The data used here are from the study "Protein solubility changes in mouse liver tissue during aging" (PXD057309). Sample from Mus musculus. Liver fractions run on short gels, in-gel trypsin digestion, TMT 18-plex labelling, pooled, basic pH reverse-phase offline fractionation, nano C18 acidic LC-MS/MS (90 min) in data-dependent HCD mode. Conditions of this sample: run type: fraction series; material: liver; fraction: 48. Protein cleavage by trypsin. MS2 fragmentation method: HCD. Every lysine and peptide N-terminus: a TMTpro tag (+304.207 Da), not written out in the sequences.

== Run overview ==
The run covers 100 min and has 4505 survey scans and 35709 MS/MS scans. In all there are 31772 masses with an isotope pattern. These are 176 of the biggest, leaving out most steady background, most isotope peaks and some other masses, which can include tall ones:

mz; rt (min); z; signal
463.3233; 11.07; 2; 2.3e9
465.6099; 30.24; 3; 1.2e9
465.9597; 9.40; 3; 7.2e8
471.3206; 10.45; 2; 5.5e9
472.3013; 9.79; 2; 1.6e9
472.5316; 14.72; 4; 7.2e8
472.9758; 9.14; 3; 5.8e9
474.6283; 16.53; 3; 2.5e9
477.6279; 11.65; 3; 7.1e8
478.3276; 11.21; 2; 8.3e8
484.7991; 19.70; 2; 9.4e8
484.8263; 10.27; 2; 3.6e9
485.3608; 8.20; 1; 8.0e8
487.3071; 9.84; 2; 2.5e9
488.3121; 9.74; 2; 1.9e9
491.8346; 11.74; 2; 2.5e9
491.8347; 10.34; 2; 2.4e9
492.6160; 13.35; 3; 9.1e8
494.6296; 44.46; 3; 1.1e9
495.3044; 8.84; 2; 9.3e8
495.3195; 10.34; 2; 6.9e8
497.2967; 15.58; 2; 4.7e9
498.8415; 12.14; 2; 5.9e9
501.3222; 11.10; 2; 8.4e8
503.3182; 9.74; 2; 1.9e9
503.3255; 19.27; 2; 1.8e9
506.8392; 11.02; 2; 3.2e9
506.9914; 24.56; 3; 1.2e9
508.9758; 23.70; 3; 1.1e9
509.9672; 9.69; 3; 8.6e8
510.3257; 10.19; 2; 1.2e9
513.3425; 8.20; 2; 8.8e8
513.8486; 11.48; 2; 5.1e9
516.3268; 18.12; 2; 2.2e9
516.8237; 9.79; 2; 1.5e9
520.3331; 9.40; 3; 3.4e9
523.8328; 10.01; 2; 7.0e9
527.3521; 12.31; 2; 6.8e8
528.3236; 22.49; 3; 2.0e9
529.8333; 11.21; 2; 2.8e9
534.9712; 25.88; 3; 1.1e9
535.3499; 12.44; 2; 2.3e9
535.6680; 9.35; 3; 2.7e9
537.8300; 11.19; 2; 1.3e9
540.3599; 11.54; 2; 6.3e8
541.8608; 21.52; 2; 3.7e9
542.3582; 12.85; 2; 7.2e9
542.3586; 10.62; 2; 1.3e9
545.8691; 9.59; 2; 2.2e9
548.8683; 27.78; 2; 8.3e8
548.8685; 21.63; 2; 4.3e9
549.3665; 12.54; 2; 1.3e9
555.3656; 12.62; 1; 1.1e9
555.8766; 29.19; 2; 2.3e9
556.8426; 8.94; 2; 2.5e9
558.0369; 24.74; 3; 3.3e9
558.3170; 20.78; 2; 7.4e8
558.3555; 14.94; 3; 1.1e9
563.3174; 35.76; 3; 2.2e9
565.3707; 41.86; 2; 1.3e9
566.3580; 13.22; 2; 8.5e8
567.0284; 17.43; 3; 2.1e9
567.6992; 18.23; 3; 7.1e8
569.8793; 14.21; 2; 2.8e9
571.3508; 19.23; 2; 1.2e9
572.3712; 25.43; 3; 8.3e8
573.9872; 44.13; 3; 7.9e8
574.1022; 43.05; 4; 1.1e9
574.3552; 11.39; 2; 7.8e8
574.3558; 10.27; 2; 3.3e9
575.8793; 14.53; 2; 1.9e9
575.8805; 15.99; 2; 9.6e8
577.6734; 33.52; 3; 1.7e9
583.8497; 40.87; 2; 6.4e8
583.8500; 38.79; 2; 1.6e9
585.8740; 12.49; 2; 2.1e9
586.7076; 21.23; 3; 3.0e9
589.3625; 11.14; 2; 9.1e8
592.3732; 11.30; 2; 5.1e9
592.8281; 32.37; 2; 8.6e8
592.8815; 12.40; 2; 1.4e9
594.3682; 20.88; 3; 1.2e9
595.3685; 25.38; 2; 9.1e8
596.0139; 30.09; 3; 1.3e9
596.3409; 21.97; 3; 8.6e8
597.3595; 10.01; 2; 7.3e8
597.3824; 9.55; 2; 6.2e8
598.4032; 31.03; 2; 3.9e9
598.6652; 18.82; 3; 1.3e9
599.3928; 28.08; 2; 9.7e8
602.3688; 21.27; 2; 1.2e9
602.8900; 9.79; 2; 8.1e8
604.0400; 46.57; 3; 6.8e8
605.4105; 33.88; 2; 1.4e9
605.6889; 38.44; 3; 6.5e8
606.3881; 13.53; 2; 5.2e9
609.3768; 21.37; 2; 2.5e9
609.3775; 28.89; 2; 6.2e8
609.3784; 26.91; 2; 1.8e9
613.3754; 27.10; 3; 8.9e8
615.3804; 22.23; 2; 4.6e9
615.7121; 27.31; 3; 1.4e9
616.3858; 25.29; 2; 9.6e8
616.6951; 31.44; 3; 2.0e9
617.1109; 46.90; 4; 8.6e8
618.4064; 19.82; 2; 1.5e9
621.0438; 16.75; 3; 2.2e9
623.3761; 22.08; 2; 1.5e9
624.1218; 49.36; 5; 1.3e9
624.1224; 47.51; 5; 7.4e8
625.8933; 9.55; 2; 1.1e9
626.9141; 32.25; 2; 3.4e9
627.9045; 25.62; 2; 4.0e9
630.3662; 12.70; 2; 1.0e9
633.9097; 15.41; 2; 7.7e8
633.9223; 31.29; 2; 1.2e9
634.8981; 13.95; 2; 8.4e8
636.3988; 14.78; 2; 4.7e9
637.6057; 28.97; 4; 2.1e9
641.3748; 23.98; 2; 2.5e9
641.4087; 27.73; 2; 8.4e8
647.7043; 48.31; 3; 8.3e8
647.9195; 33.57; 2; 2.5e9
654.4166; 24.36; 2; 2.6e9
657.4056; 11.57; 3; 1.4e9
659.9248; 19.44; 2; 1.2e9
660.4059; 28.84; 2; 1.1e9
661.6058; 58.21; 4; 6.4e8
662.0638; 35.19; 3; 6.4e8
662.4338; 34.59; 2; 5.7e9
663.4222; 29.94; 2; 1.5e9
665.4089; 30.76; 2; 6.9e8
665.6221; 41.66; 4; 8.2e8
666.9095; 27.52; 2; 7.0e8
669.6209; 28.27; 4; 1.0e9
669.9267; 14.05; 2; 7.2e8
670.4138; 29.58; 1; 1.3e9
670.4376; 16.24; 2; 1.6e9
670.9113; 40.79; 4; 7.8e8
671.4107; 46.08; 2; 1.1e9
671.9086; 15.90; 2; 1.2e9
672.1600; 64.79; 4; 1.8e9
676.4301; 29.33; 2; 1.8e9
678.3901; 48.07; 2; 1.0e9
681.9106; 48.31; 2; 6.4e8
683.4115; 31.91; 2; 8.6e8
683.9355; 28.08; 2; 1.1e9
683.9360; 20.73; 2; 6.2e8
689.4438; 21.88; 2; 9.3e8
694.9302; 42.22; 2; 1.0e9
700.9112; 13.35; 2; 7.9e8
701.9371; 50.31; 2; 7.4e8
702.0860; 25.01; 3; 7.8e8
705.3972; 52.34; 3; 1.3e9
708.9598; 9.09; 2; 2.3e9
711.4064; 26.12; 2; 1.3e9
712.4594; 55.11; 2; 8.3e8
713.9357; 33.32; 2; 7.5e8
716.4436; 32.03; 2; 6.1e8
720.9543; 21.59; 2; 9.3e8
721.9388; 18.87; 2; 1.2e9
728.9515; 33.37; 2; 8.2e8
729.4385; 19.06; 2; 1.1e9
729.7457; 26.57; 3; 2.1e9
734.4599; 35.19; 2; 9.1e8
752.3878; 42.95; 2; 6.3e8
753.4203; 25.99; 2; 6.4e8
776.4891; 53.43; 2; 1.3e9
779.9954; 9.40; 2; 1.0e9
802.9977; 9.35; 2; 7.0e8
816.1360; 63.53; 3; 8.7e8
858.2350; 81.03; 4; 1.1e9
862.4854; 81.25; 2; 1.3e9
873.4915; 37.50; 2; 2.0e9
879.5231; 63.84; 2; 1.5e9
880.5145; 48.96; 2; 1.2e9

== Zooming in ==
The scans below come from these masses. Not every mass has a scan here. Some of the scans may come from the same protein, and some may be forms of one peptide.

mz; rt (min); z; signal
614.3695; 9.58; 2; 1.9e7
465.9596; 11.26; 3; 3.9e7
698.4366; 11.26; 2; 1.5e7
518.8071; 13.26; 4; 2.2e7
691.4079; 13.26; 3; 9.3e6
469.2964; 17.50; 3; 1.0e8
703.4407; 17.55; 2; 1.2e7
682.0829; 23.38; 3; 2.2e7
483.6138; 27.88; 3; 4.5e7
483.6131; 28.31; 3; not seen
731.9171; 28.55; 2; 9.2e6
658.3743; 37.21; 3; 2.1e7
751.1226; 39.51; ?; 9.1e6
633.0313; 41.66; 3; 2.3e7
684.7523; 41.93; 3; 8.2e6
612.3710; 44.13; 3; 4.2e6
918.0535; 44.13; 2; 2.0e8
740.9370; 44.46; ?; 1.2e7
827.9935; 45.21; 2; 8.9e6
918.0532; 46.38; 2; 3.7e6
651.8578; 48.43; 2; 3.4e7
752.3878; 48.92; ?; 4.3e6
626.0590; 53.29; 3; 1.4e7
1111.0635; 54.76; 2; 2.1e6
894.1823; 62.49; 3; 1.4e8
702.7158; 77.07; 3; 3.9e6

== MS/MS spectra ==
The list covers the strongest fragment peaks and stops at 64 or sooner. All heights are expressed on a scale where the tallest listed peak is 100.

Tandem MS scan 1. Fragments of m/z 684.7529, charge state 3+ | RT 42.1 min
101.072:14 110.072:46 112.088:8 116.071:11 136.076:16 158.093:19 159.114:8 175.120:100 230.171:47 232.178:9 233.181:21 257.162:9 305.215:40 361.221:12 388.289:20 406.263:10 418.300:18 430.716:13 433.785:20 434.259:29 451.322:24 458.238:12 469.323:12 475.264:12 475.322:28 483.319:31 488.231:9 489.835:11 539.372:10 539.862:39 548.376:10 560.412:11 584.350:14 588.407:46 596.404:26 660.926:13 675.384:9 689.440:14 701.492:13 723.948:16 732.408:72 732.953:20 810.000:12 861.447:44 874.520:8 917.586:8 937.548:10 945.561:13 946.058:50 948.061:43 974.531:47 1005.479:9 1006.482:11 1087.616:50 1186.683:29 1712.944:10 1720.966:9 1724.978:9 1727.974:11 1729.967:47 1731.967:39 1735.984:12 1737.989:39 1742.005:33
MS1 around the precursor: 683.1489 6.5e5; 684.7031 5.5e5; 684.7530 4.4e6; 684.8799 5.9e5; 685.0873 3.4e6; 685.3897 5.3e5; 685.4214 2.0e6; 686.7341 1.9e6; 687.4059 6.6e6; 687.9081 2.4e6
Labelled peaks: 175.120 = y1; 361.221 = y3; 475.264 = y4; 675.384 = y6; 732.408 = y7; 861.447 = y8; 974.531 = y9; 1087.616 = y10; 1186.683 = y11; 810.000 = y12^2; 434.259 = b1; 433.785 = b2^2; 483.319 = b3^2; 539.862 = b4^2; 596.404 = b5^2; 660.926 = b6^2; 689.440 = b7^2; 732.953 = b8^2; 158.093 = y1-NH3; 257.162 = y2-NH3; 458.238 = y4-NH3; 723.948 = b8-H2O^2; 406.263 = a1; 112.088 = imm(R-NH3); 305.215 = tag ion
Hits:
  EKVLIEGSINSVR [0.99]
From: Actin-related protein 2/3 complex subunit 4 (Arpc4, P59999)

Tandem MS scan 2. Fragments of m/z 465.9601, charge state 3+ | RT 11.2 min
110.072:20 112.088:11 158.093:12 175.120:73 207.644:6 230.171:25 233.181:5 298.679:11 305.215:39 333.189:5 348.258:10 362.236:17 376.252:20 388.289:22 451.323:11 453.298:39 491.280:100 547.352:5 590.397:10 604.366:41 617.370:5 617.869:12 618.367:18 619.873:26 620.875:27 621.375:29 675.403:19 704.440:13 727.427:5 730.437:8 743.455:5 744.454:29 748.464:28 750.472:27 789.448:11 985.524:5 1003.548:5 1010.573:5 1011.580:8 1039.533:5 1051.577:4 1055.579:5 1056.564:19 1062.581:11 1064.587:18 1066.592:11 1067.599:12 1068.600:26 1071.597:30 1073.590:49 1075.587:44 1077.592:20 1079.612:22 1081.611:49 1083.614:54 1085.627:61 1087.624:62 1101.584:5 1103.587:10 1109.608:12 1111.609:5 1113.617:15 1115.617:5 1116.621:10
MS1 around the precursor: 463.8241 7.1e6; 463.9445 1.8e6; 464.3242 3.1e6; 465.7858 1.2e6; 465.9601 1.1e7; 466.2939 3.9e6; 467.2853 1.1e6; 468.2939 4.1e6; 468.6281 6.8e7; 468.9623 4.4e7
Labelled peaks: 175.120 = y1; 453.298 = y5^2; 376.252 = b1; 491.280 = b2; 604.366 = b3; 675.403 = b4; 789.448 = b5; 158.093 = y1-NH3; 590.397 = y2-NH3; 704.440 = y3-NH3; 348.258 = a1; 112.088 = imm(R-NH3); 305.215 = tag ion
Hits:
  ADLANKR [0.98]
From: Ras-related protein Rab-5A (Rab5a, Q9CQD1) (or a close relative)

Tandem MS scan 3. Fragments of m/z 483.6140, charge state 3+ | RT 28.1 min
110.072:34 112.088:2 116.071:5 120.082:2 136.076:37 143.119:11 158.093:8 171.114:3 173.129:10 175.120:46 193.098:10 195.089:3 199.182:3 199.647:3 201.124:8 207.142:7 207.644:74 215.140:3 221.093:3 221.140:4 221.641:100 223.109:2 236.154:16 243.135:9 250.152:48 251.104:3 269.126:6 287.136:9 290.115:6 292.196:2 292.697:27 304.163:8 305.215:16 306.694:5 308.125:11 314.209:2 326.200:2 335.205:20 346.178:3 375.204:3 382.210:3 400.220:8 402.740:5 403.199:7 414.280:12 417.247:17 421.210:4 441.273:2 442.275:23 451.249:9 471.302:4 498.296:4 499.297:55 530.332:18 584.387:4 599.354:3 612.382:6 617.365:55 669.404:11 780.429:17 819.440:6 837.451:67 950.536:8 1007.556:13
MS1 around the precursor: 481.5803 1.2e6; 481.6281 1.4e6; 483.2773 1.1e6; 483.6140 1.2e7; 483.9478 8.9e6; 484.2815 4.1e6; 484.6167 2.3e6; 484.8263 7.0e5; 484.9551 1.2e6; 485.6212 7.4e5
Labelled peaks: 175.120 = y1; 304.163 = y2; 417.247 = y3; 530.332 = y4; 617.365 = y5; 780.429 = y6; 837.451 = y7; 950.536 = y8; 1007.556 = y9; 442.275 = b1; 221.641 = b1^2; 499.297 = b2; 250.152 = b2^2; 612.382 = b3; 306.694 = b3^2; 669.404 = b4; 335.205 = b4^2; 158.093 = y1-NH3; 287.136 = y2-NH3; 400.220 = y3-NH3; 599.354 = y5-H2O; 819.440 = y7-H2O; 326.200 = b4-H2O^2; 451.249 = b6-H2O^2; 414.280 = a1; 471.302 = a2; 584.387 = a3; 143.119 = int GL-CO; 171.114 = int GL; 173.129 = int SL-CO; 193.098 = int GY-CO; 201.124 = int SL; 215.140 = int LE-CO; 221.093 = int GY; 223.109 = int YS-CO; 243.135 = int LE; 251.104 = int YS; 290.115 = int GYS-H2O; 308.125 = int GYS; 314.209 = int SLL; 421.210 = int LGYS; 110.072 = imm(H); 112.088 = imm(R-NH3); 136.076 = imm(Y); 305.215 = tag ion
Hits:
  HGLGYSLLER [0.99]
From: Putative helicase MOV-10 (Mov10, P23249)

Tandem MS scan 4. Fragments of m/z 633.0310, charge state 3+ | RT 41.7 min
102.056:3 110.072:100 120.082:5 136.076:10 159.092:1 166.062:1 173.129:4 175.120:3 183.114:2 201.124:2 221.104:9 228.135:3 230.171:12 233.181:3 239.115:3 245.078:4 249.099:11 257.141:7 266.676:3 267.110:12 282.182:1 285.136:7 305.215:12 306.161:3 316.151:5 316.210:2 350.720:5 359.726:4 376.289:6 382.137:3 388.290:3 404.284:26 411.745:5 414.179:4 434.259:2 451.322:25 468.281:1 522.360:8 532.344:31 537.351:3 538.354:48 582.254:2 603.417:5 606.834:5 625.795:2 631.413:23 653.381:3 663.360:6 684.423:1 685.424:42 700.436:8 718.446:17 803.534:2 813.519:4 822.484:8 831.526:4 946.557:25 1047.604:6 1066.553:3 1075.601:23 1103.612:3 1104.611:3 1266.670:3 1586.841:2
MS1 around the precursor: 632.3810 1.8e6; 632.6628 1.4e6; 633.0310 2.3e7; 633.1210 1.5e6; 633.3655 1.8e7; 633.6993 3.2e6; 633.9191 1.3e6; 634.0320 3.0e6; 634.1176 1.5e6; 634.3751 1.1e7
Labelled peaks: 451.322 = y1; 538.354 = y2; 685.424 = y3; 822.484 = y4; 411.745 = y4^2; 1066.553 = y6; 1266.670 = y8; 404.284 = b1; 532.344 = b2; 631.413 = b3; 718.446 = b4; 831.526 = b5; 946.557 = b6; 1075.601 = b7; 606.834 = b8^2; 700.436 = b4-H2O; 813.519 = b5-H2O; 376.289 = a1; 603.417 = a3; 803.534 = a5; 1047.604 = a7; 173.129 = int SL-CO; 183.114 = int SL-H2O; 201.124 = int SL; 228.135 = int QV; 239.115 = int EH-CO; 245.078 = int DE; 249.099 = int EH-H2O; 257.141 = int HF-CO; 267.110 = int EH; 285.136 = int HF; 316.151 = int SLD; 382.137 = int DEH; 414.179 = int EHF; 102.056 = imm(E); 110.072 = imm(H); 120.082 = imm(F); 305.215 = tag ion
Hits:
  VQVSLDEHFSK [0.99]
From: E3 ubiquitin-protein ligase UBR4 (Ubr4, A2AN08)

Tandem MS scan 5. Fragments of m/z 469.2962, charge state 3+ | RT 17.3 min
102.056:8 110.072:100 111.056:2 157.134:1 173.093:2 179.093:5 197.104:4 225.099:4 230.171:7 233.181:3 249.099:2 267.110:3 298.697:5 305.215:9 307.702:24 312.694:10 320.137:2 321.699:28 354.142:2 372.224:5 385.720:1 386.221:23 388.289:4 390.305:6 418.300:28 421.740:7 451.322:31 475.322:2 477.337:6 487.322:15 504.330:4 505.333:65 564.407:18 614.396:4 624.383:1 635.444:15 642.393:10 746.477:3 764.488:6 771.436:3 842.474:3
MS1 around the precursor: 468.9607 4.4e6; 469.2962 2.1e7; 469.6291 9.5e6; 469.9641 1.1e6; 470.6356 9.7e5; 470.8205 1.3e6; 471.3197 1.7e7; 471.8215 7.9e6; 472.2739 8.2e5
Labelled peaks: 451.322 = y1; 564.407 = y2; 635.444 = y3; 764.488 = y4; 418.300 = b1; 505.333 = b2; 642.393 = b3; 321.699 = b3^2; 771.436 = b4; 386.221 = b4^2; 842.474 = b5; 421.740 = b5^2; 746.477 = y4-H2O; 487.322 = b2-H2O; 624.383 = b3-H2O; 312.694 = b3-H2O^2; 390.305 = a1; 477.337 = a2; 614.396 = a3; 197.104 = int SH-CO; 225.099 = int SH; 249.099 = int HE-H2O; 267.110 = int HE; 354.142 = int SHE; 102.056 = imm(E); 110.072 = imm(H); 305.215 = tag ion
Hits:
  LSHEALK [0.99]
From: Carnitine O-palmitoyltransferase 1, liver isoform (Cpt1a, P97742)

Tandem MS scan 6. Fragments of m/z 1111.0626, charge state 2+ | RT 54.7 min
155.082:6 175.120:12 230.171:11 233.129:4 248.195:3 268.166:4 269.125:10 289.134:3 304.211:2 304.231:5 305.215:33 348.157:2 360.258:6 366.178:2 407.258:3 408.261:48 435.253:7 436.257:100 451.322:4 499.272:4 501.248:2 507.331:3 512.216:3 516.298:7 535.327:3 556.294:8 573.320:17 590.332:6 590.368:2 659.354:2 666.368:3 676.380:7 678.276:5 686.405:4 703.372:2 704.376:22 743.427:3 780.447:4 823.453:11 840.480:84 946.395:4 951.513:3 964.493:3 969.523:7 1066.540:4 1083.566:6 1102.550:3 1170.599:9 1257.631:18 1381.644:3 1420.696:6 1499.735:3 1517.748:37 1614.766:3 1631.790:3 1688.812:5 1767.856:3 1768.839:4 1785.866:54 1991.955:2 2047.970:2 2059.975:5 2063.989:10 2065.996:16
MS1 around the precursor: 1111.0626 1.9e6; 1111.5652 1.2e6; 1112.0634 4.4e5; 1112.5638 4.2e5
Labelled peaks: 175.120 = y1; 516.298 = y4; 573.320 = y5; 686.405 = y6; 743.427 = y7; 840.480 = y8; 969.523 = y9; 1083.566 = y10; 1170.599 = y11; 1257.631 = y12; 1420.696 = y13; 1517.748 = y14; 1631.790 = y15; 1688.812 = y16; 1785.866 = y17; 436.257 = b1; 590.332 = b3; 704.376 = b4; 964.493 = b6; 1381.644 = b10; 289.134 = y2-NH3; 499.272 = y4-NH3; 556.294 = y5-NH3; 823.453 = y8-NH3; 951.513 = y9-H2O; 1066.540 = y10-NH3; 1499.735 = y14-H2O; 1614.766 = y15-NH3; 1767.856 = y17-H2O; 1768.839 = y17-NH3; 408.261 = a1; 676.380 = a4; 1102.550 = parent-NH3^2; 155.082 = int PG; 268.166 = int PGI; 269.125 = int PGN; 348.157 = int PYS; 366.178 = int PGNP; 535.327 = int PGIGPL; 678.276 = int PYSSNE; 305.215 = tag ion
Hits:
  MPGNPYSSNEPGIGPLMR [0.99]
From: E3 ubiquitin-protein ligase UBR4 (Ubr4, A2AN08)

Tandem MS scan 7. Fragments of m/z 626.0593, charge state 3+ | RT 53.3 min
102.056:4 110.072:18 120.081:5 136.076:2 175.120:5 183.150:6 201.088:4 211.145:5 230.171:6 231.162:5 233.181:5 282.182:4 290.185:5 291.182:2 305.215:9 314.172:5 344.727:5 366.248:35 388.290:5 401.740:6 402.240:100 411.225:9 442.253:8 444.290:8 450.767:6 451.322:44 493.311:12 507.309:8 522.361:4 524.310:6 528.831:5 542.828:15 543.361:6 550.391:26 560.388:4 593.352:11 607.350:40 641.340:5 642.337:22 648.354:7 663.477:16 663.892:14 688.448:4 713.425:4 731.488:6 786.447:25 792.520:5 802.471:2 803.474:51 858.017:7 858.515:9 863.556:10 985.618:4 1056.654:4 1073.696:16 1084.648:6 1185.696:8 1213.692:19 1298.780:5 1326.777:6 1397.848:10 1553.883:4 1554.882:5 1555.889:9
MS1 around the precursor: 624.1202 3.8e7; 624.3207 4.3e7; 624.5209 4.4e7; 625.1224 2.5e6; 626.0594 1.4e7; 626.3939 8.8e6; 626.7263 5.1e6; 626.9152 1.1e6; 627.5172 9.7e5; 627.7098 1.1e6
Labelled peaks: 451.322 = y1; 550.391 = y2; 663.477 = y3; 792.520 = y4; 863.556 = y5; 1073.696 = y7; 231.162 = b1^2; 560.388 = b2; 688.448 = b3; 344.727 = b3^2; 803.474 = b4; 402.240 = b4^2; 450.767 = b5^2; 507.309 = b6^2; 1084.648 = b7; 542.828 = b7^2; 1213.692 = b8; 607.350 = b8^2; 1326.777 = b9; 663.892 = b9^2; 713.425 = b10^2; 1298.780 = y9-H2O; 1397.848 = y10-H2O; 543.361 = b2-NH3; 786.447 = b4-NH3; 442.253 = b5-NH3^2; 1056.654 = a7; 1185.696 = a8; 183.150 = int PL-CO; 201.088 = int AE; 211.145 = int PL; 282.182 = int PLA; 314.172 = int LAE; 411.225 = int PLAE; 524.310 = int PLAEL; 102.056 = imm(E); 305.215 = tag ion
Hits:
  RVQDPLAELVK [0.99]
From: S1 RNA-binding domain-containing protein 1 (Srbd1, Q497V5)

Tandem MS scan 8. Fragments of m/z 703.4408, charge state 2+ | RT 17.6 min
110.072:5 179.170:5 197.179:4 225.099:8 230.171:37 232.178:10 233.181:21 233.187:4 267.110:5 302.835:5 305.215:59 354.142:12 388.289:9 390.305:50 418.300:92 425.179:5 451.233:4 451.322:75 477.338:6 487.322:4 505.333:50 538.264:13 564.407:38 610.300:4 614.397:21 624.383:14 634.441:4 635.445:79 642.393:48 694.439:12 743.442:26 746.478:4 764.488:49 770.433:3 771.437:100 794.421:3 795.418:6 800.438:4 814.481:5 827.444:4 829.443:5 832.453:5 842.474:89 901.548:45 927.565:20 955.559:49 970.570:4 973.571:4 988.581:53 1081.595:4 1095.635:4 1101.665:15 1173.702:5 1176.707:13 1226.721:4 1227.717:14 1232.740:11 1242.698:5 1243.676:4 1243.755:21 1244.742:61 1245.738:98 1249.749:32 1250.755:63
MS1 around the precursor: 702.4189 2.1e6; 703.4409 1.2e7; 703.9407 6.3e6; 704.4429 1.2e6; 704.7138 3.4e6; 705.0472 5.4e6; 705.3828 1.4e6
Same neutral mass as scan 5, in a different charge state and at about the same time. Recurring here: that scan's b2, b3, b4, b5, y1, y2, y3 and y4.
Labelled peaks: 451.322 = y1; 564.407 = y2; 635.445 = y3; 764.488 = y4; 901.548 = y5; 988.581 = y6; 418.300 = b1; 505.333 = b2; 642.393 = b3; 771.437 = b4; 842.474 = b5; 955.559 = b6; 746.478 = y4-H2O; 970.570 = y6-H2O; 487.322 = b2-H2O; 624.383 = b3-H2O; 390.305 = a1; 477.338 = a2; 614.397 = a3; 743.442 = a4; 814.481 = a5; 927.565 = a6; 694.439 = parent-H2O^2; 225.099 = int SH; 267.110 = int HE; 354.142 = int SHE; 425.179 = int SHEA; 451.233 = int HEAL; 110.072 = imm(H); 305.215 = tag ion
Hits:
  LSHEALK [0.99]
From: Carnitine O-palmitoyltransferase 1, liver isoform (Cpt1a, P97742)

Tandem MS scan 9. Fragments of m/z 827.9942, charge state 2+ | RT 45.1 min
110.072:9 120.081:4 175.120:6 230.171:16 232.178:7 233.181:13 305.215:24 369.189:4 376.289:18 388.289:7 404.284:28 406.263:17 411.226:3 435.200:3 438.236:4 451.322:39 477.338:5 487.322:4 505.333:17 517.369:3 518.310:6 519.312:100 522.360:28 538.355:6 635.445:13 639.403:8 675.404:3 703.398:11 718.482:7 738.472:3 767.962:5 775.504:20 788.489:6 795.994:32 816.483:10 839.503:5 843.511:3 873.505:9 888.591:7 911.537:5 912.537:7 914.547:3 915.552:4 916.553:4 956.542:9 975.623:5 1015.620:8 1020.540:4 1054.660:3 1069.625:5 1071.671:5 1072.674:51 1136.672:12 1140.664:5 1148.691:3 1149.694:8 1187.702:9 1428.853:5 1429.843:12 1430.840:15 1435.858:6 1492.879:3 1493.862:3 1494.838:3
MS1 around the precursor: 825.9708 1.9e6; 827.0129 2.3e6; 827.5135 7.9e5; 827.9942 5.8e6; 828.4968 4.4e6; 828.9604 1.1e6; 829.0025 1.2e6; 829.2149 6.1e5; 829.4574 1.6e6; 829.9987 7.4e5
Labelled peaks: 451.322 = y1; 522.360 = y2; 635.445 = y3; 839.503 = y5; 1136.672 = y8; 404.284 = b1; 519.312 = b2; 703.398 = b4; 816.483 = b5; 873.505 = b6; 1020.540 = b7; 505.333 = y2-NH3; 718.482 = y4-CH4SO; 775.504 = y5-CH4SO; 888.591 = y6-CH4SO; 975.623 = y7-CH4SO; 1072.674 = y8-CH4SO; 1187.702 = y9-CH4SO; 956.542 = b7-CH4SO; 1069.625 = b8-CH4SO; 1140.664 = b9-CH4SO; 376.289 = a1; 675.404 = a4; 788.489 = a5; 795.994 = parent-CH4SO^2; 305.215 = tag ion
Hits:
  VDPSLGM[+15.9949]IAK [0.99]
From: Carnitine O-palmitoyltransferase 1, liver isoform (Cpt1a, P97742)
Likely interfering peptide: TVPIEAVTSK (2+), giving 538.355 = y2; 639.403 = y3; 738.472 = y4; 915.552 = b6; 1148.691 = y8

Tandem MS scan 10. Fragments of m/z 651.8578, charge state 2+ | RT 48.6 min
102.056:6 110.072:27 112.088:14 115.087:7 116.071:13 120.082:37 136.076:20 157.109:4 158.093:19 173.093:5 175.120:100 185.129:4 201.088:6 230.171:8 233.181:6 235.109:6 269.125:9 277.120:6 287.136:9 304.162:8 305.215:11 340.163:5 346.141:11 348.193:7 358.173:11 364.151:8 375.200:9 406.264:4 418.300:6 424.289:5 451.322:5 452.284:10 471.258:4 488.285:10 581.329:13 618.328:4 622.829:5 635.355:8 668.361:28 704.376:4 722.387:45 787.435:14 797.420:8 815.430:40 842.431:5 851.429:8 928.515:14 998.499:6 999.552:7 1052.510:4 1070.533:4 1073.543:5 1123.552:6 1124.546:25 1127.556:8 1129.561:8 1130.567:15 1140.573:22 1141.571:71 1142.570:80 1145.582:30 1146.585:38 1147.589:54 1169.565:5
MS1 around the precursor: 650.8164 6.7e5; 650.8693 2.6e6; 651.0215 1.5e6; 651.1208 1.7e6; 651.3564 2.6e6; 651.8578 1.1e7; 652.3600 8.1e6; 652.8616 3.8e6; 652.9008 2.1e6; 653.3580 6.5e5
Labelled peaks: 175.120 = y1; 304.162 = y2; 375.200 = y3; 488.285 = y4; 635.355 = y5; 722.387 = y6; 851.429 = y7; 452.284 = b1; 581.329 = b2; 668.361 = b3; 815.430 = b4; 928.515 = b5; 999.552 = b6; 157.109 = y1-H2O; 158.093 = y1-NH3; 287.136 = y2-NH3; 358.173 = y3-NH3; 471.258 = y4-NH3; 618.328 = y5-NH3; 704.376 = y6-H2O; 797.420 = b4-H2O; 424.289 = a1; 787.435 = a4; 346.141 = int ESF-H2O; 348.193 = int SFL; 364.151 = int ESF; 102.056 = imm(E); 112.088 = imm(R-NH3); 120.082 = imm(F); 305.215 = tag ion
Hits:
  FESFLAER [0.99]
From: Putative helicase MOV-10 (Mov10, P23249)

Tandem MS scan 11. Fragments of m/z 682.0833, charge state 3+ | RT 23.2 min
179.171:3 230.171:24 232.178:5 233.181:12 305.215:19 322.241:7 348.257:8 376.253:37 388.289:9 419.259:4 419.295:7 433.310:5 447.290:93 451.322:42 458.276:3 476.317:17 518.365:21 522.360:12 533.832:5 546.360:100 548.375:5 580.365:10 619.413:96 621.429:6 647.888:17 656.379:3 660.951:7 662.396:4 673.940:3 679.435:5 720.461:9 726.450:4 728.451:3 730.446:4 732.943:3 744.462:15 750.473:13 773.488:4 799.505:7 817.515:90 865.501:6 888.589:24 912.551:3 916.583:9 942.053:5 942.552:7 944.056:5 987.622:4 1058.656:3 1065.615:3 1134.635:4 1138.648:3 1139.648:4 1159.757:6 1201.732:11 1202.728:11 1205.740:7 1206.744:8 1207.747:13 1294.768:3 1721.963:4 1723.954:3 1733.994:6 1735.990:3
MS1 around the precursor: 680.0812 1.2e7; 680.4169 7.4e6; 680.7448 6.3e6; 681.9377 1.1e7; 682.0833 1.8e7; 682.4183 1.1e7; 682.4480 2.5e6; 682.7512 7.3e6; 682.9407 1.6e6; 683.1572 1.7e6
Labelled peaks: 451.322 = y1; 580.365 = y2; 679.435 = y3; 750.473 = y4; 865.501 = y5; 1065.615 = y7; 419.259 = b1; 533.832 = b4^2; 1294.768 = b6; 647.888 = b6^2; 732.943 = b8^2; 433.310 = y1-H2O; 305.215 = tag ion
Hits:
  NKQSLDAVEK [0.90]
From: Carnitine O-palmitoyltransferase 1, liver isoform (Cpt1a, P97742)
Likely interfering peptide: AAVPTPAK (2+), giving 447.290 = b2; 522.360 = y2; 546.360 = b3; 619.413 = y3; 720.461 = y4; 744.462 = b5; 817.515 = y5; 912.551 = b7; 916.583 = y6; 987.622 = y7

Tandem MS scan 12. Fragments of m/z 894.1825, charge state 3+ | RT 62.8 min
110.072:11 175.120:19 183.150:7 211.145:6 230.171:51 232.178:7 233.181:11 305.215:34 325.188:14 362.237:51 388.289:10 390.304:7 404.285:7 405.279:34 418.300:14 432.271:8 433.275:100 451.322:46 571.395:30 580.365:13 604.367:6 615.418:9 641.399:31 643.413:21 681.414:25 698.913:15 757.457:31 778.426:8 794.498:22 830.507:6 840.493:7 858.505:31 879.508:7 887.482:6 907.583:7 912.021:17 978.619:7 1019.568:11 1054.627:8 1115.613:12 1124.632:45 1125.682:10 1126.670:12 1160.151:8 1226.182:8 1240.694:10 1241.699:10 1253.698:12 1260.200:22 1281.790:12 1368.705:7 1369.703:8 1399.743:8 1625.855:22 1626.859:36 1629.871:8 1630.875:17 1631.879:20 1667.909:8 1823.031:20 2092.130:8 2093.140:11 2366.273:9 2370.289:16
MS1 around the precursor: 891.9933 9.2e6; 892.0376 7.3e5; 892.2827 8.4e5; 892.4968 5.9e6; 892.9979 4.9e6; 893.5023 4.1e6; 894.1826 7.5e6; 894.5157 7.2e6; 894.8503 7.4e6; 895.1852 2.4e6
Labelled peaks: 451.322 = y1; 580.365 = y2; 681.414 = y3; 794.498 = y4; 907.583 = y5; 978.619 = y6; 1125.682 = y7; 1281.790 = y8; 641.399 = y8^2; 698.913 = y9^2; 1823.031 = y13; 912.021 = y13^2; 1019.568 = y15^2; 1124.632 = y17^2; 1160.151 = y18^2; 362.237 = b1; 433.275 = b2; 643.413 = b4; 757.457 = b5; 858.505 = b6; 1054.627 = b8; 1399.743 = b11; 778.426 = b12^2; 887.482 = b14^2; 1115.613 = b18^2; 840.493 = b6-H2O; 405.279 = a2; 615.418 = a4; 830.507 = a6; 183.150 = int PL-CO; 211.145 = int PL; 325.188 = int PLN; 305.215 = tag ion
Hits:
  GAPLNTPVTEDRFAILTEK [0.99]
From: Electron transfer flavoprotein-ubiquinone oxidoreductase, mitochondrial (Etfdh, Q921G7)

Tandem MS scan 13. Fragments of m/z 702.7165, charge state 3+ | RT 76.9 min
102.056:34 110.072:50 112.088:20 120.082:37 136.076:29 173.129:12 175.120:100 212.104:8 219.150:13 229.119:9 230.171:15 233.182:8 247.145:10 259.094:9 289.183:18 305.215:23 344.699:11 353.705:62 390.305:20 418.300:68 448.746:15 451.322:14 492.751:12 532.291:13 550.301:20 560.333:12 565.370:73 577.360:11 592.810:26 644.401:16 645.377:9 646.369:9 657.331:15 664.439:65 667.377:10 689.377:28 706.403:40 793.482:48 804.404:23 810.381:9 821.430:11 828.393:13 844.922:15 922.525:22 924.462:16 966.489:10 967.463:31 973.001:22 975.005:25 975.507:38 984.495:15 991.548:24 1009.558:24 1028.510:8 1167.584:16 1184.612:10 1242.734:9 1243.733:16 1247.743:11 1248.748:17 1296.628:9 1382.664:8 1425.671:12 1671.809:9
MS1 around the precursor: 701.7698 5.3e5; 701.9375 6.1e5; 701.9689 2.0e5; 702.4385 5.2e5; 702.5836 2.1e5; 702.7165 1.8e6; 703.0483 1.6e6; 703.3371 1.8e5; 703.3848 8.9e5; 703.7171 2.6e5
Labelled peaks: 175.120 = y1; 577.360 = y4; 289.183 = y4^2; 706.403 = y5; 353.705 = y5^2; 821.430 = y6; 984.495 = y7; 492.751 = y7^2; 1184.612 = y9; 592.810 = y9^2; 657.331 = y10^2; 844.922 = y13^2; 418.300 = b1; 565.370 = b2; 664.439 = b3; 793.482 = b4; 922.525 = b5; 1009.558 = b6; 560.333 = y4-NH3; 689.377 = y5-NH3; 344.699 = y5-H2O^2; 804.404 = y6-NH3; 967.463 = y7-NH3; 1167.584 = y9-NH3; 1296.628 = y10-NH3; 1425.671 = y11-NH3; 1671.809 = y13-NH3; 991.548 = b6-H2O; 390.305 = a1; 219.150 = int FV-CO; 229.119 = int VE; 247.145 = int FV; 259.094 = int EE; 532.291 = int EFVR; 102.056 = imm(E); 112.088 = imm(R-NH3); 120.082 = imm(F); 136.076 = imm(Y); 305.215 = tag ion
Hits:
  LFVEESIYDEFVRR [0.99]
From: Aldehyde dehydrogenase, cytosolic 1 (Aldh1a7, O35945)

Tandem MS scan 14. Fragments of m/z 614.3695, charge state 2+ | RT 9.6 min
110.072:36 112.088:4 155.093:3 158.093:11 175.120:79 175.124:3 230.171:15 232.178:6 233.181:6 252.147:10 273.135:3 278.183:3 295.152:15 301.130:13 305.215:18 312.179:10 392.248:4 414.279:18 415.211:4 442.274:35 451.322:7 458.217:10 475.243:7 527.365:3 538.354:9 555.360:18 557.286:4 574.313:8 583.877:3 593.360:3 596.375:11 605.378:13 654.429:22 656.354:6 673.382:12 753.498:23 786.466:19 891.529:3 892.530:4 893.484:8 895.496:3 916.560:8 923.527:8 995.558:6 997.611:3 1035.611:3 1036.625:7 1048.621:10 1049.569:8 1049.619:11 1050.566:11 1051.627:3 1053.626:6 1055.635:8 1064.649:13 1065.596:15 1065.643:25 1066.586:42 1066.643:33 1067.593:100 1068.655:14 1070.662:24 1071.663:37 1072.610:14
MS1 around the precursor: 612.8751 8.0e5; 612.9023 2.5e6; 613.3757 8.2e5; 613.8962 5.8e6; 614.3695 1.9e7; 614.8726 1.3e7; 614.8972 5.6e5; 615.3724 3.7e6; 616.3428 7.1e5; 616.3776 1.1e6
Labelled peaks: 175.120 = y1; 312.179 = y2; 475.243 = y3; 574.313 = y4; 673.382 = y5; 786.466 = y6; 442.274 = b1; 555.360 = b2; 654.429 = b3; 753.498 = b4; 916.560 = b5; 1053.626 = b6; 158.093 = y1-NH3; 295.152 = y2-NH3; 458.217 = y3-NH3; 557.286 = y4-NH3; 656.354 = y5-NH3; 1035.611 = b6-H2O; 414.279 = a1; 527.365 = a2; 110.072 = imm(H); 112.088 = imm(R-NH3); 305.215 = tag ion
Hits:
  HIVVYHR [0.99]
From: Carnitine O-palmitoyltransferase 1, liver isoform (Cpt1a, P97742)

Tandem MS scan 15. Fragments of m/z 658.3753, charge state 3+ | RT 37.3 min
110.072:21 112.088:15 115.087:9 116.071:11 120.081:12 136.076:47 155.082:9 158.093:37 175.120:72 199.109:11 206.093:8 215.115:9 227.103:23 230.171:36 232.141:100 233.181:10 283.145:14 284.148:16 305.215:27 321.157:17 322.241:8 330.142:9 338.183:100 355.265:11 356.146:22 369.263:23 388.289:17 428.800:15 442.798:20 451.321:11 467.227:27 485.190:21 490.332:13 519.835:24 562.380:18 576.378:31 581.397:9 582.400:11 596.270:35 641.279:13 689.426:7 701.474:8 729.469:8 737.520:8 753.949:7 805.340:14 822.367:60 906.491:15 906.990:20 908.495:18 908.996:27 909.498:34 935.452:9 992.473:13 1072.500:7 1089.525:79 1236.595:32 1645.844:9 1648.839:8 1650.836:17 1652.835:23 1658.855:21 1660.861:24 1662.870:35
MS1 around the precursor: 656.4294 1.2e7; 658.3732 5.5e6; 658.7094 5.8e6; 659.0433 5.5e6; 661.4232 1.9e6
Labelled peaks: 175.120 = y1; 338.183 = y2; 467.227 = y3; 596.270 = y4; 822.367 = y6; 935.452 = y7; 992.473 = y8; 1089.525 = y9; 1236.595 = y10; 737.520 = b1; 369.263 = b1^2; 442.798 = b2^2; 519.835 = b4^2; 576.378 = b5^2; 689.426 = b7^2; 753.949 = b8^2; 158.093 = y1-NH3; 321.157 = y2-NH3; 805.340 = y6-NH3; 1072.500 = y9-NH3; 155.082 = int PG; 199.109 = int PE-CO; 227.103 = int PE; 356.146 = int PEE; 485.190 = int PEEE; 112.088 = imm(R-NH3); 120.081 = imm(F); 136.076 = imm(Y); 305.215 = tag ion
Hits:
  KFPGLPEEEYR [0.99]
From: ATP-binding cassette sub-family F member 3 (Abcf3, Q8K268)

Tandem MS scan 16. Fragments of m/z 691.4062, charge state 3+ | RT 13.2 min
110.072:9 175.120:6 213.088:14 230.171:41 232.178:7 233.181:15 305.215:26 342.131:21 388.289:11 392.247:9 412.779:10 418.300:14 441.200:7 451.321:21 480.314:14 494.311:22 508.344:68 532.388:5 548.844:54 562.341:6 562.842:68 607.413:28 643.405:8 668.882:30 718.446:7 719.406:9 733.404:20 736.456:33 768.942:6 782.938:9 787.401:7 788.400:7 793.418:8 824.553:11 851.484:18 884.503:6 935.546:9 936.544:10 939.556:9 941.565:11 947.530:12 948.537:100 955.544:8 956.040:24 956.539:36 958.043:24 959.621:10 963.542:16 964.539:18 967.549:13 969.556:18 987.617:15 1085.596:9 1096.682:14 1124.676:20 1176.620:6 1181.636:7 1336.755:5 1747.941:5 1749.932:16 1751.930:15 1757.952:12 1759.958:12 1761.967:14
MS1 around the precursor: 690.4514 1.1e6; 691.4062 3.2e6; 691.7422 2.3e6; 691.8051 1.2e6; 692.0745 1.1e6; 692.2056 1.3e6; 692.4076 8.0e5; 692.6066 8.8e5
Labelled peaks: 451.321 = y1; 508.344 = y2; 607.413 = y3; 736.456 = y4; 851.484 = y5; 948.537 = y6; 1085.596 = y7; 392.247 = b1; 824.553 = b2; 412.779 = b2^2; 987.617 = b3; 494.311 = b3^2; 1124.676 = b4; 562.842 = b4^2; 1336.755 = b6; 668.882 = b6^2; 733.404 = b7^2; 782.938 = b8^2; 718.446 = y4-H2O; 959.621 = a3; 1096.682 = a4; 213.088 = int PD; 342.131 = int PDE; 441.200 = int PDEV; 110.072 = imm(H); 305.215 = tag ion
Hits:
  SKYHPDEVGK [0.99]
From: Serrate RNA effector molecule homolog (Srrt, Q99MR6)

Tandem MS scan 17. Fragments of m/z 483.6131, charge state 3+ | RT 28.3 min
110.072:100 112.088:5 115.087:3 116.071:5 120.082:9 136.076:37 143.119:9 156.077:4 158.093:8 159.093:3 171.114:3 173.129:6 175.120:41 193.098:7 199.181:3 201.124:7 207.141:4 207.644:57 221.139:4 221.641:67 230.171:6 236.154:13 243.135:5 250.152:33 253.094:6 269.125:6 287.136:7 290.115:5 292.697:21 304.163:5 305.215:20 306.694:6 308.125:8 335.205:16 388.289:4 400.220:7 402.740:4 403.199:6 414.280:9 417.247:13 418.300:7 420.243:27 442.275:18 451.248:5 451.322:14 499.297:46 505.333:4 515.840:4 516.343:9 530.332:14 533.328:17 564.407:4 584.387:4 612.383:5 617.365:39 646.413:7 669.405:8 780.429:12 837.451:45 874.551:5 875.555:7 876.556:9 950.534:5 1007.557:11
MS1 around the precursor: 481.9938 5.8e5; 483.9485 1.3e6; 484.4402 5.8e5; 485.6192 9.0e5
Same precursor as scan 3 and at about the same time. The peaks in common include scan 3's y2, y3, y4, y5, y6, y7, y8 and y9.
Labelled peaks: 175.120 = y1; 304.163 = y2; 417.247 = y3; 530.332 = y4; 617.365 = y5; 780.429 = y6; 837.451 = y7; 950.534 = y8; 1007.557 = y9; 442.275 = b1; 221.641 = b1^2; 499.297 = b2; 250.152 = b2^2; 612.383 = b3; 306.694 = b3^2; 669.405 = b4; 335.205 = b4^2; 158.093 = y1-NH3; 287.136 = y2-NH3; 400.220 = y3-NH3; 451.248 = b6-H2O^2; 414.280 = a1; 584.387 = a3; 143.119 = int GL-CO; 171.114 = int GL; 173.129 = int SL-CO; 201.124 = int SL; 243.135 = int LE; 290.115 = int GYS-H2O; 308.125 = int GYS; 110.072 = imm(H); 112.088 = imm(R-NH3); 136.076 = imm(Y); 305.215 = tag ion
Hits:
  HGLGYSLLER [0.99]
From: Putative helicase MOV-10 (Mov10, P23249)

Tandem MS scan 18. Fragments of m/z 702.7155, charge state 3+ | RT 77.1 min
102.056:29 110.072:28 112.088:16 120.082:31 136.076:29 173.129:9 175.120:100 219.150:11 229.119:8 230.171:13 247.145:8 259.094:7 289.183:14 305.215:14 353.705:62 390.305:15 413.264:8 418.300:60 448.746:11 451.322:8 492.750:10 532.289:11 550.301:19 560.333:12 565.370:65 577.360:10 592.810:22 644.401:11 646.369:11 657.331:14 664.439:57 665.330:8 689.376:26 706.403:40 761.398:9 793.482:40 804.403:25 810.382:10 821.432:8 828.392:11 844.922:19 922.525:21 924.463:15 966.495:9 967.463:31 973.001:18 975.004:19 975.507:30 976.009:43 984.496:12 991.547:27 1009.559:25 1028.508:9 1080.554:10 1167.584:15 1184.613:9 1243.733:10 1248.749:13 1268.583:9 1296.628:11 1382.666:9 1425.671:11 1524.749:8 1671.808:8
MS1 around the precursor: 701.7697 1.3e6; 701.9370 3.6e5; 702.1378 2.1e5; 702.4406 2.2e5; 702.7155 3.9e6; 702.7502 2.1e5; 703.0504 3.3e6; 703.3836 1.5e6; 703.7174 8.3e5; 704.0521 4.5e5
Same precursor as scan 13 and at about the same time. Recurring here: that scan's y5^2, y6, y7, y7^2, y9, y9^2, y10^2 and y13^2.
Labelled peaks: 175.120 = y1; 577.360 = y4; 289.183 = y4^2; 706.403 = y5; 353.705 = y5^2; 821.432 = y6; 984.496 = y7; 492.750 = y7^2; 1184.613 = y9; 592.810 = y9^2; 657.331 = y10^2; 844.922 = y13^2; 418.300 = b1; 565.370 = b2; 664.439 = b3; 793.482 = b4; 922.525 = b5; 1009.559 = b6; 413.264 = y3-NH3; 560.333 = y4-NH3; 689.376 = y5-NH3; 804.403 = y6-NH3; 967.463 = y7-NH3; 1080.554 = y8-NH3; 1167.584 = y9-NH3; 1296.628 = y10-NH3; 1425.671 = y11-NH3; 1524.749 = y12-NH3; 1671.808 = y13-NH3; 991.547 = b6-H2O; 390.305 = a1; 219.150 = int FV-CO; 229.119 = int VE; 247.145 = int FV; 259.094 = int EE; 532.289 = int EFVR; 102.056 = imm(E); 112.088 = imm(R-NH3); 120.082 = imm(F); 136.076 = imm(Y); 305.215 = tag ion
Hits:
  LFVEESIYDEFVRR [0.99]
From: Aldehyde dehydrogenase, cytosolic 1 (Aldh1a7, O35945)

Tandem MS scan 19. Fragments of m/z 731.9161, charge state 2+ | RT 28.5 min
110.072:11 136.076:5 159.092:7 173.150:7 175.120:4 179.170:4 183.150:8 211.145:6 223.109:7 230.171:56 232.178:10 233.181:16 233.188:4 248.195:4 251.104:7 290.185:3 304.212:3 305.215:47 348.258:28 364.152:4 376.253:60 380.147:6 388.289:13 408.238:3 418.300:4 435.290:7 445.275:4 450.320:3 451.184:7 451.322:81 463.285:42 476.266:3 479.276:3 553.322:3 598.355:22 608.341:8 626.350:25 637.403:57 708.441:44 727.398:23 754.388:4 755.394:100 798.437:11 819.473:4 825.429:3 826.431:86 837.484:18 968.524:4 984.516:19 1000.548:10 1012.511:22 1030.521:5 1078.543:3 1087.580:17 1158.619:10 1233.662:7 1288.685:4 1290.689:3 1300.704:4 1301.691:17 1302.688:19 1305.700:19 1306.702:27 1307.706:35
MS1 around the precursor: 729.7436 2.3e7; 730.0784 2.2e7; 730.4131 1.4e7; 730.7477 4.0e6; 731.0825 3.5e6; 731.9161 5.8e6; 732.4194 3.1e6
Labelled peaks: 451.322 = y1; 637.403 = y2; 708.441 = y3; 837.484 = y4; 1000.548 = y5; 1087.580 = y6; 376.253 = b1; 463.285 = b2; 626.350 = b3; 755.394 = b4; 826.431 = b5; 1012.511 = b6; 819.473 = y4-H2O; 445.275 = b2-H2O; 608.341 = b3-H2O; 348.258 = a1; 435.290 = a2; 598.355 = a3; 727.398 = a4; 798.437 = a5; 984.516 = a6; 223.109 = int SY-CO; 251.104 = int SY; 364.152 = int YEA; 380.147 = int SYE; 451.184 = int SYEA; 136.076 = imm(Y); 159.092 = imm(W); 305.215 = tag ion
Hits:
  ASYEAWK [0.99]
From: E3 ubiquitin-protein ligase UBR4 (Ubr4, A2AN08)

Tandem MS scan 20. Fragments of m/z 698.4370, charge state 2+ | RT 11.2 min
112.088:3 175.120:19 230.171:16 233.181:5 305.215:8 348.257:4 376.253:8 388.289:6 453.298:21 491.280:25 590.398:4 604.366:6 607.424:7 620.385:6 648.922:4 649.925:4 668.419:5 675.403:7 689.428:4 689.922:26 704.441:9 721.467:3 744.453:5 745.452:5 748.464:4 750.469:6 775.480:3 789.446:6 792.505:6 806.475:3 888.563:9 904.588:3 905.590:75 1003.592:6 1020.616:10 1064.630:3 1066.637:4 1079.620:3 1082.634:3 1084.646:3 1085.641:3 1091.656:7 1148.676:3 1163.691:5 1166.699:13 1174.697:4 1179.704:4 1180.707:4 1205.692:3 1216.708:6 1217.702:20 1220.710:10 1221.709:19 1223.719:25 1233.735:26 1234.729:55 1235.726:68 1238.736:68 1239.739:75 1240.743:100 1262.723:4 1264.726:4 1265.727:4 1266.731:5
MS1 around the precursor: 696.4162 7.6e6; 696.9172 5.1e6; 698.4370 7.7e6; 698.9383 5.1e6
Same neutral mass as scan 2, in a different charge state and at about the same time. Recurring here: that scan's b1, b2, b3, b4, b5, y1 and y5^2.
Labelled peaks: 175.120 = y1; 607.424 = y2; 721.467 = y3; 792.505 = y4; 905.590 = y5; 453.298 = y5^2; 1020.616 = y6; 376.253 = b1; 491.280 = b2; 604.366 = b3; 675.403 = b4; 789.446 = b5; 590.398 = y2-NH3; 704.441 = y3-NH3; 775.480 = y4-NH3; 888.563 = y5-NH3; 1003.592 = y6-NH3; 348.257 = a1; 689.428 = parent-H2O^2; 689.922 = parent-NH3^2; 112.088 = imm(R-NH3); 305.215 = tag ion
Hits:
  ADLANKR [0.99]
From: Ras-related protein Rab-5A (Rab5a, Q9CQD1) (or a close relative)

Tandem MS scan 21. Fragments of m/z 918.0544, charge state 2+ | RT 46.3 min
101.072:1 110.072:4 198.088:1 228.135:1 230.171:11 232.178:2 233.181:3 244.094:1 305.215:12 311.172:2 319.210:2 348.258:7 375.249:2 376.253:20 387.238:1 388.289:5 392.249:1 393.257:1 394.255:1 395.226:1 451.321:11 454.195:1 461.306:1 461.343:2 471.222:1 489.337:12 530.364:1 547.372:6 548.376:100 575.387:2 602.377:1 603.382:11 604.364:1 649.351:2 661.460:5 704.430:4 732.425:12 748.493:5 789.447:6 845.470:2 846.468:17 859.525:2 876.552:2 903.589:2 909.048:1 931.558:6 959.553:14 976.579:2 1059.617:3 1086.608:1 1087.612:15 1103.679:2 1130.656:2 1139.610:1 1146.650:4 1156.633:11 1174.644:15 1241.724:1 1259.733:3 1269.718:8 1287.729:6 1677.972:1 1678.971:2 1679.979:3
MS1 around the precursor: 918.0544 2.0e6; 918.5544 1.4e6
Labelled peaks: 451.321 = y1; 548.376 = y2; 661.460 = y3; 748.493 = y4; 876.552 = y5; 1103.679 = y8; 376.253 = b1; 489.337 = b2; 603.382 = b3; 732.425 = b4; 789.447 = b5; 846.468 = b6; 959.553 = b7; 1087.612 = b8; 1174.644 = b9; 1287.729 = b10; 530.364 = y2-H2O; 859.525 = y5-NH3; 1156.633 = b9-H2O; 1269.718 = b10-H2O; 348.258 = a1; 461.343 = a2; 575.387 = a3; 704.430 = a4; 931.558 = a7; 1059.617 = a8; 1146.650 = a9; 1259.733 = a10; 909.048 = parent-H2O^2; 228.135 = int LN; 244.094 = int NE; 101.072 = imm(Q); 305.215 = tag ion
Hits:
  ALNEGGLQSIPK [0.99]
From: Electron transfer flavoprotein-ubiquinone oxidoreductase, mitochondrial (Etfdh, Q921G7)

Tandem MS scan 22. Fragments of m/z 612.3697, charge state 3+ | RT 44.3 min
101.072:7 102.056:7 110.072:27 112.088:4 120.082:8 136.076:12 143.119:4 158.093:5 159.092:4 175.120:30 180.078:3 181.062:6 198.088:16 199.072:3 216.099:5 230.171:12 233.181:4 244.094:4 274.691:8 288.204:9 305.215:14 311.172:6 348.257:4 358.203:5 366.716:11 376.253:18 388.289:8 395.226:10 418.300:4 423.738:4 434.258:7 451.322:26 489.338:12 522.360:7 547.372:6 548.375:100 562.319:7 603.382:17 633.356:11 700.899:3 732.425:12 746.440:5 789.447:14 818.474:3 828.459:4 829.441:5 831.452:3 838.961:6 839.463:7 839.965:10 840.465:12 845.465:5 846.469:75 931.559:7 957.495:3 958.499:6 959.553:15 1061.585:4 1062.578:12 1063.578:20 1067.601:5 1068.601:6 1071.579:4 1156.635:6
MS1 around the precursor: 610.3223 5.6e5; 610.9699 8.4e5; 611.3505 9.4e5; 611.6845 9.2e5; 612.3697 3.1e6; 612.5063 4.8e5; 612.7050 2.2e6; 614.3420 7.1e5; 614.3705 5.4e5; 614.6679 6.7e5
Same neutral mass as scan 21, at another charge, but 2 min earlier. Recurring here: that scan's b2, b3, b4, b5, b6, b7, y1 and y2.
Labelled peaks: 451.322 = y1; 548.375 = y2; 274.691 = y2^2; 376.253 = b1; 489.338 = b2; 603.382 = b3; 732.425 = b4; 789.447 = b5; 846.469 = b6; 959.553 = b7; 828.459 = b6-H2O; 829.441 = b6-NH3; 1156.635 = b9-H2O; 348.257 = a1; 818.474 = a6; 931.559 = a7; 198.088 = int QS-H2O; 216.099 = int QS; 244.094 = int NE; 101.072 = imm(Q); 102.056 = imm(E); 305.215 = tag ion
Hits:
  ALNEGGLQSIPK [0.99]
From: Electron transfer flavoprotein-ubiquinone oxidoreductase, mitochondrial (Etfdh, Q921G7)

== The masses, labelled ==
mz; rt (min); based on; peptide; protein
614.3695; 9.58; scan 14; HIVVYHR; Cpt1a
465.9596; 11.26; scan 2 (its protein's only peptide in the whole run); ADLANKR; Rab5a (or a close relative) (rests on one peptide)
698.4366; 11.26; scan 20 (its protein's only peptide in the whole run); ADLANKR; Rab5a (or a close relative) (rests on one peptide)
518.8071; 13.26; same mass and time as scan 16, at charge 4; SKYHPDEVGK; Srrt
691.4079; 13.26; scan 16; SKYHPDEVGK; Srrt
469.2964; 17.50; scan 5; LSHEALK; Cpt1a
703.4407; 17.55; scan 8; LSHEALK; Cpt1a
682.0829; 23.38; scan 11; NKQSLDAVEK; Cpt1a
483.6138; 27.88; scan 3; HGLGYSLLER; Mov10
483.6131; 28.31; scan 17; HGLGYSLLER; Mov10
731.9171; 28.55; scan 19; ASYEAWK; Ubr4
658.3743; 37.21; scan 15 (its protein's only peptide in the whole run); KFPGLPEEEYR; Abcf3 (rests on one peptide)
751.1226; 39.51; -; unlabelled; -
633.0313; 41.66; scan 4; VQVSLDEHFSK; Ubr4
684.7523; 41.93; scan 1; EKVLIEGSINSVR; Arpc4
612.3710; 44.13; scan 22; ALNEGGLQSIPK; Etfdh
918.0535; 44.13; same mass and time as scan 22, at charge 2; ALNEGGLQSIPK; Etfdh
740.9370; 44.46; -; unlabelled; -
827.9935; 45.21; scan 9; VDPSLGM[+15.9949]IAK; Cpt1a
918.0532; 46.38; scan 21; ALNEGGLQSIPK; Etfdh
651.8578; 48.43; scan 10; FESFLAER; Mov10
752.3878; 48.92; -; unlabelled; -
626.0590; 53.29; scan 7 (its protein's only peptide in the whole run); RVQDPLAELVK; Srbd1 (rests on one peptide)
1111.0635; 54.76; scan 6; MPGNPYSSNEPGIGPLMR; Ubr4
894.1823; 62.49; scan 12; GAPLNTPVTEDRFAILTEK; Etfdh
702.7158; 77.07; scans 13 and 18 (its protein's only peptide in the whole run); LFVEESIYDEFVRR; Aldh1a7 (rests on one peptide)

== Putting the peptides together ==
- Scans 3, 10 and 17: 2 peptides of Putative helicase MOV-10 (Mov10, P23249). These scans cover residues 17-24 and 697-706 of its 1004 residues.
- Scans 4, 6 and 19: 3 peptides of E3 ubiquitin-protein ligase UBR4 (Ubr4, A2AN08). These scans cover residues 1130-1140, 4063-4069 and 4364-4381 of its 5180 residues.
- Scans 5, 8, 9, 11 and 14: 4 peptides of Carnitine O-palmitoyltransferase 1, liver isoform (Cpt1a, P97742). These scans cover residues 23-29, 77-86, 333-339 and 404-413 of its 773 residues.
- Scans 12, 21 and 22: 2 peptides of Electron transfer flavoprotein-ubiquinone oxidoreductase, mitochondrial (Etfdh, Q921G7). These scans cover residues 134-152 and 364-375 of its 616 residues.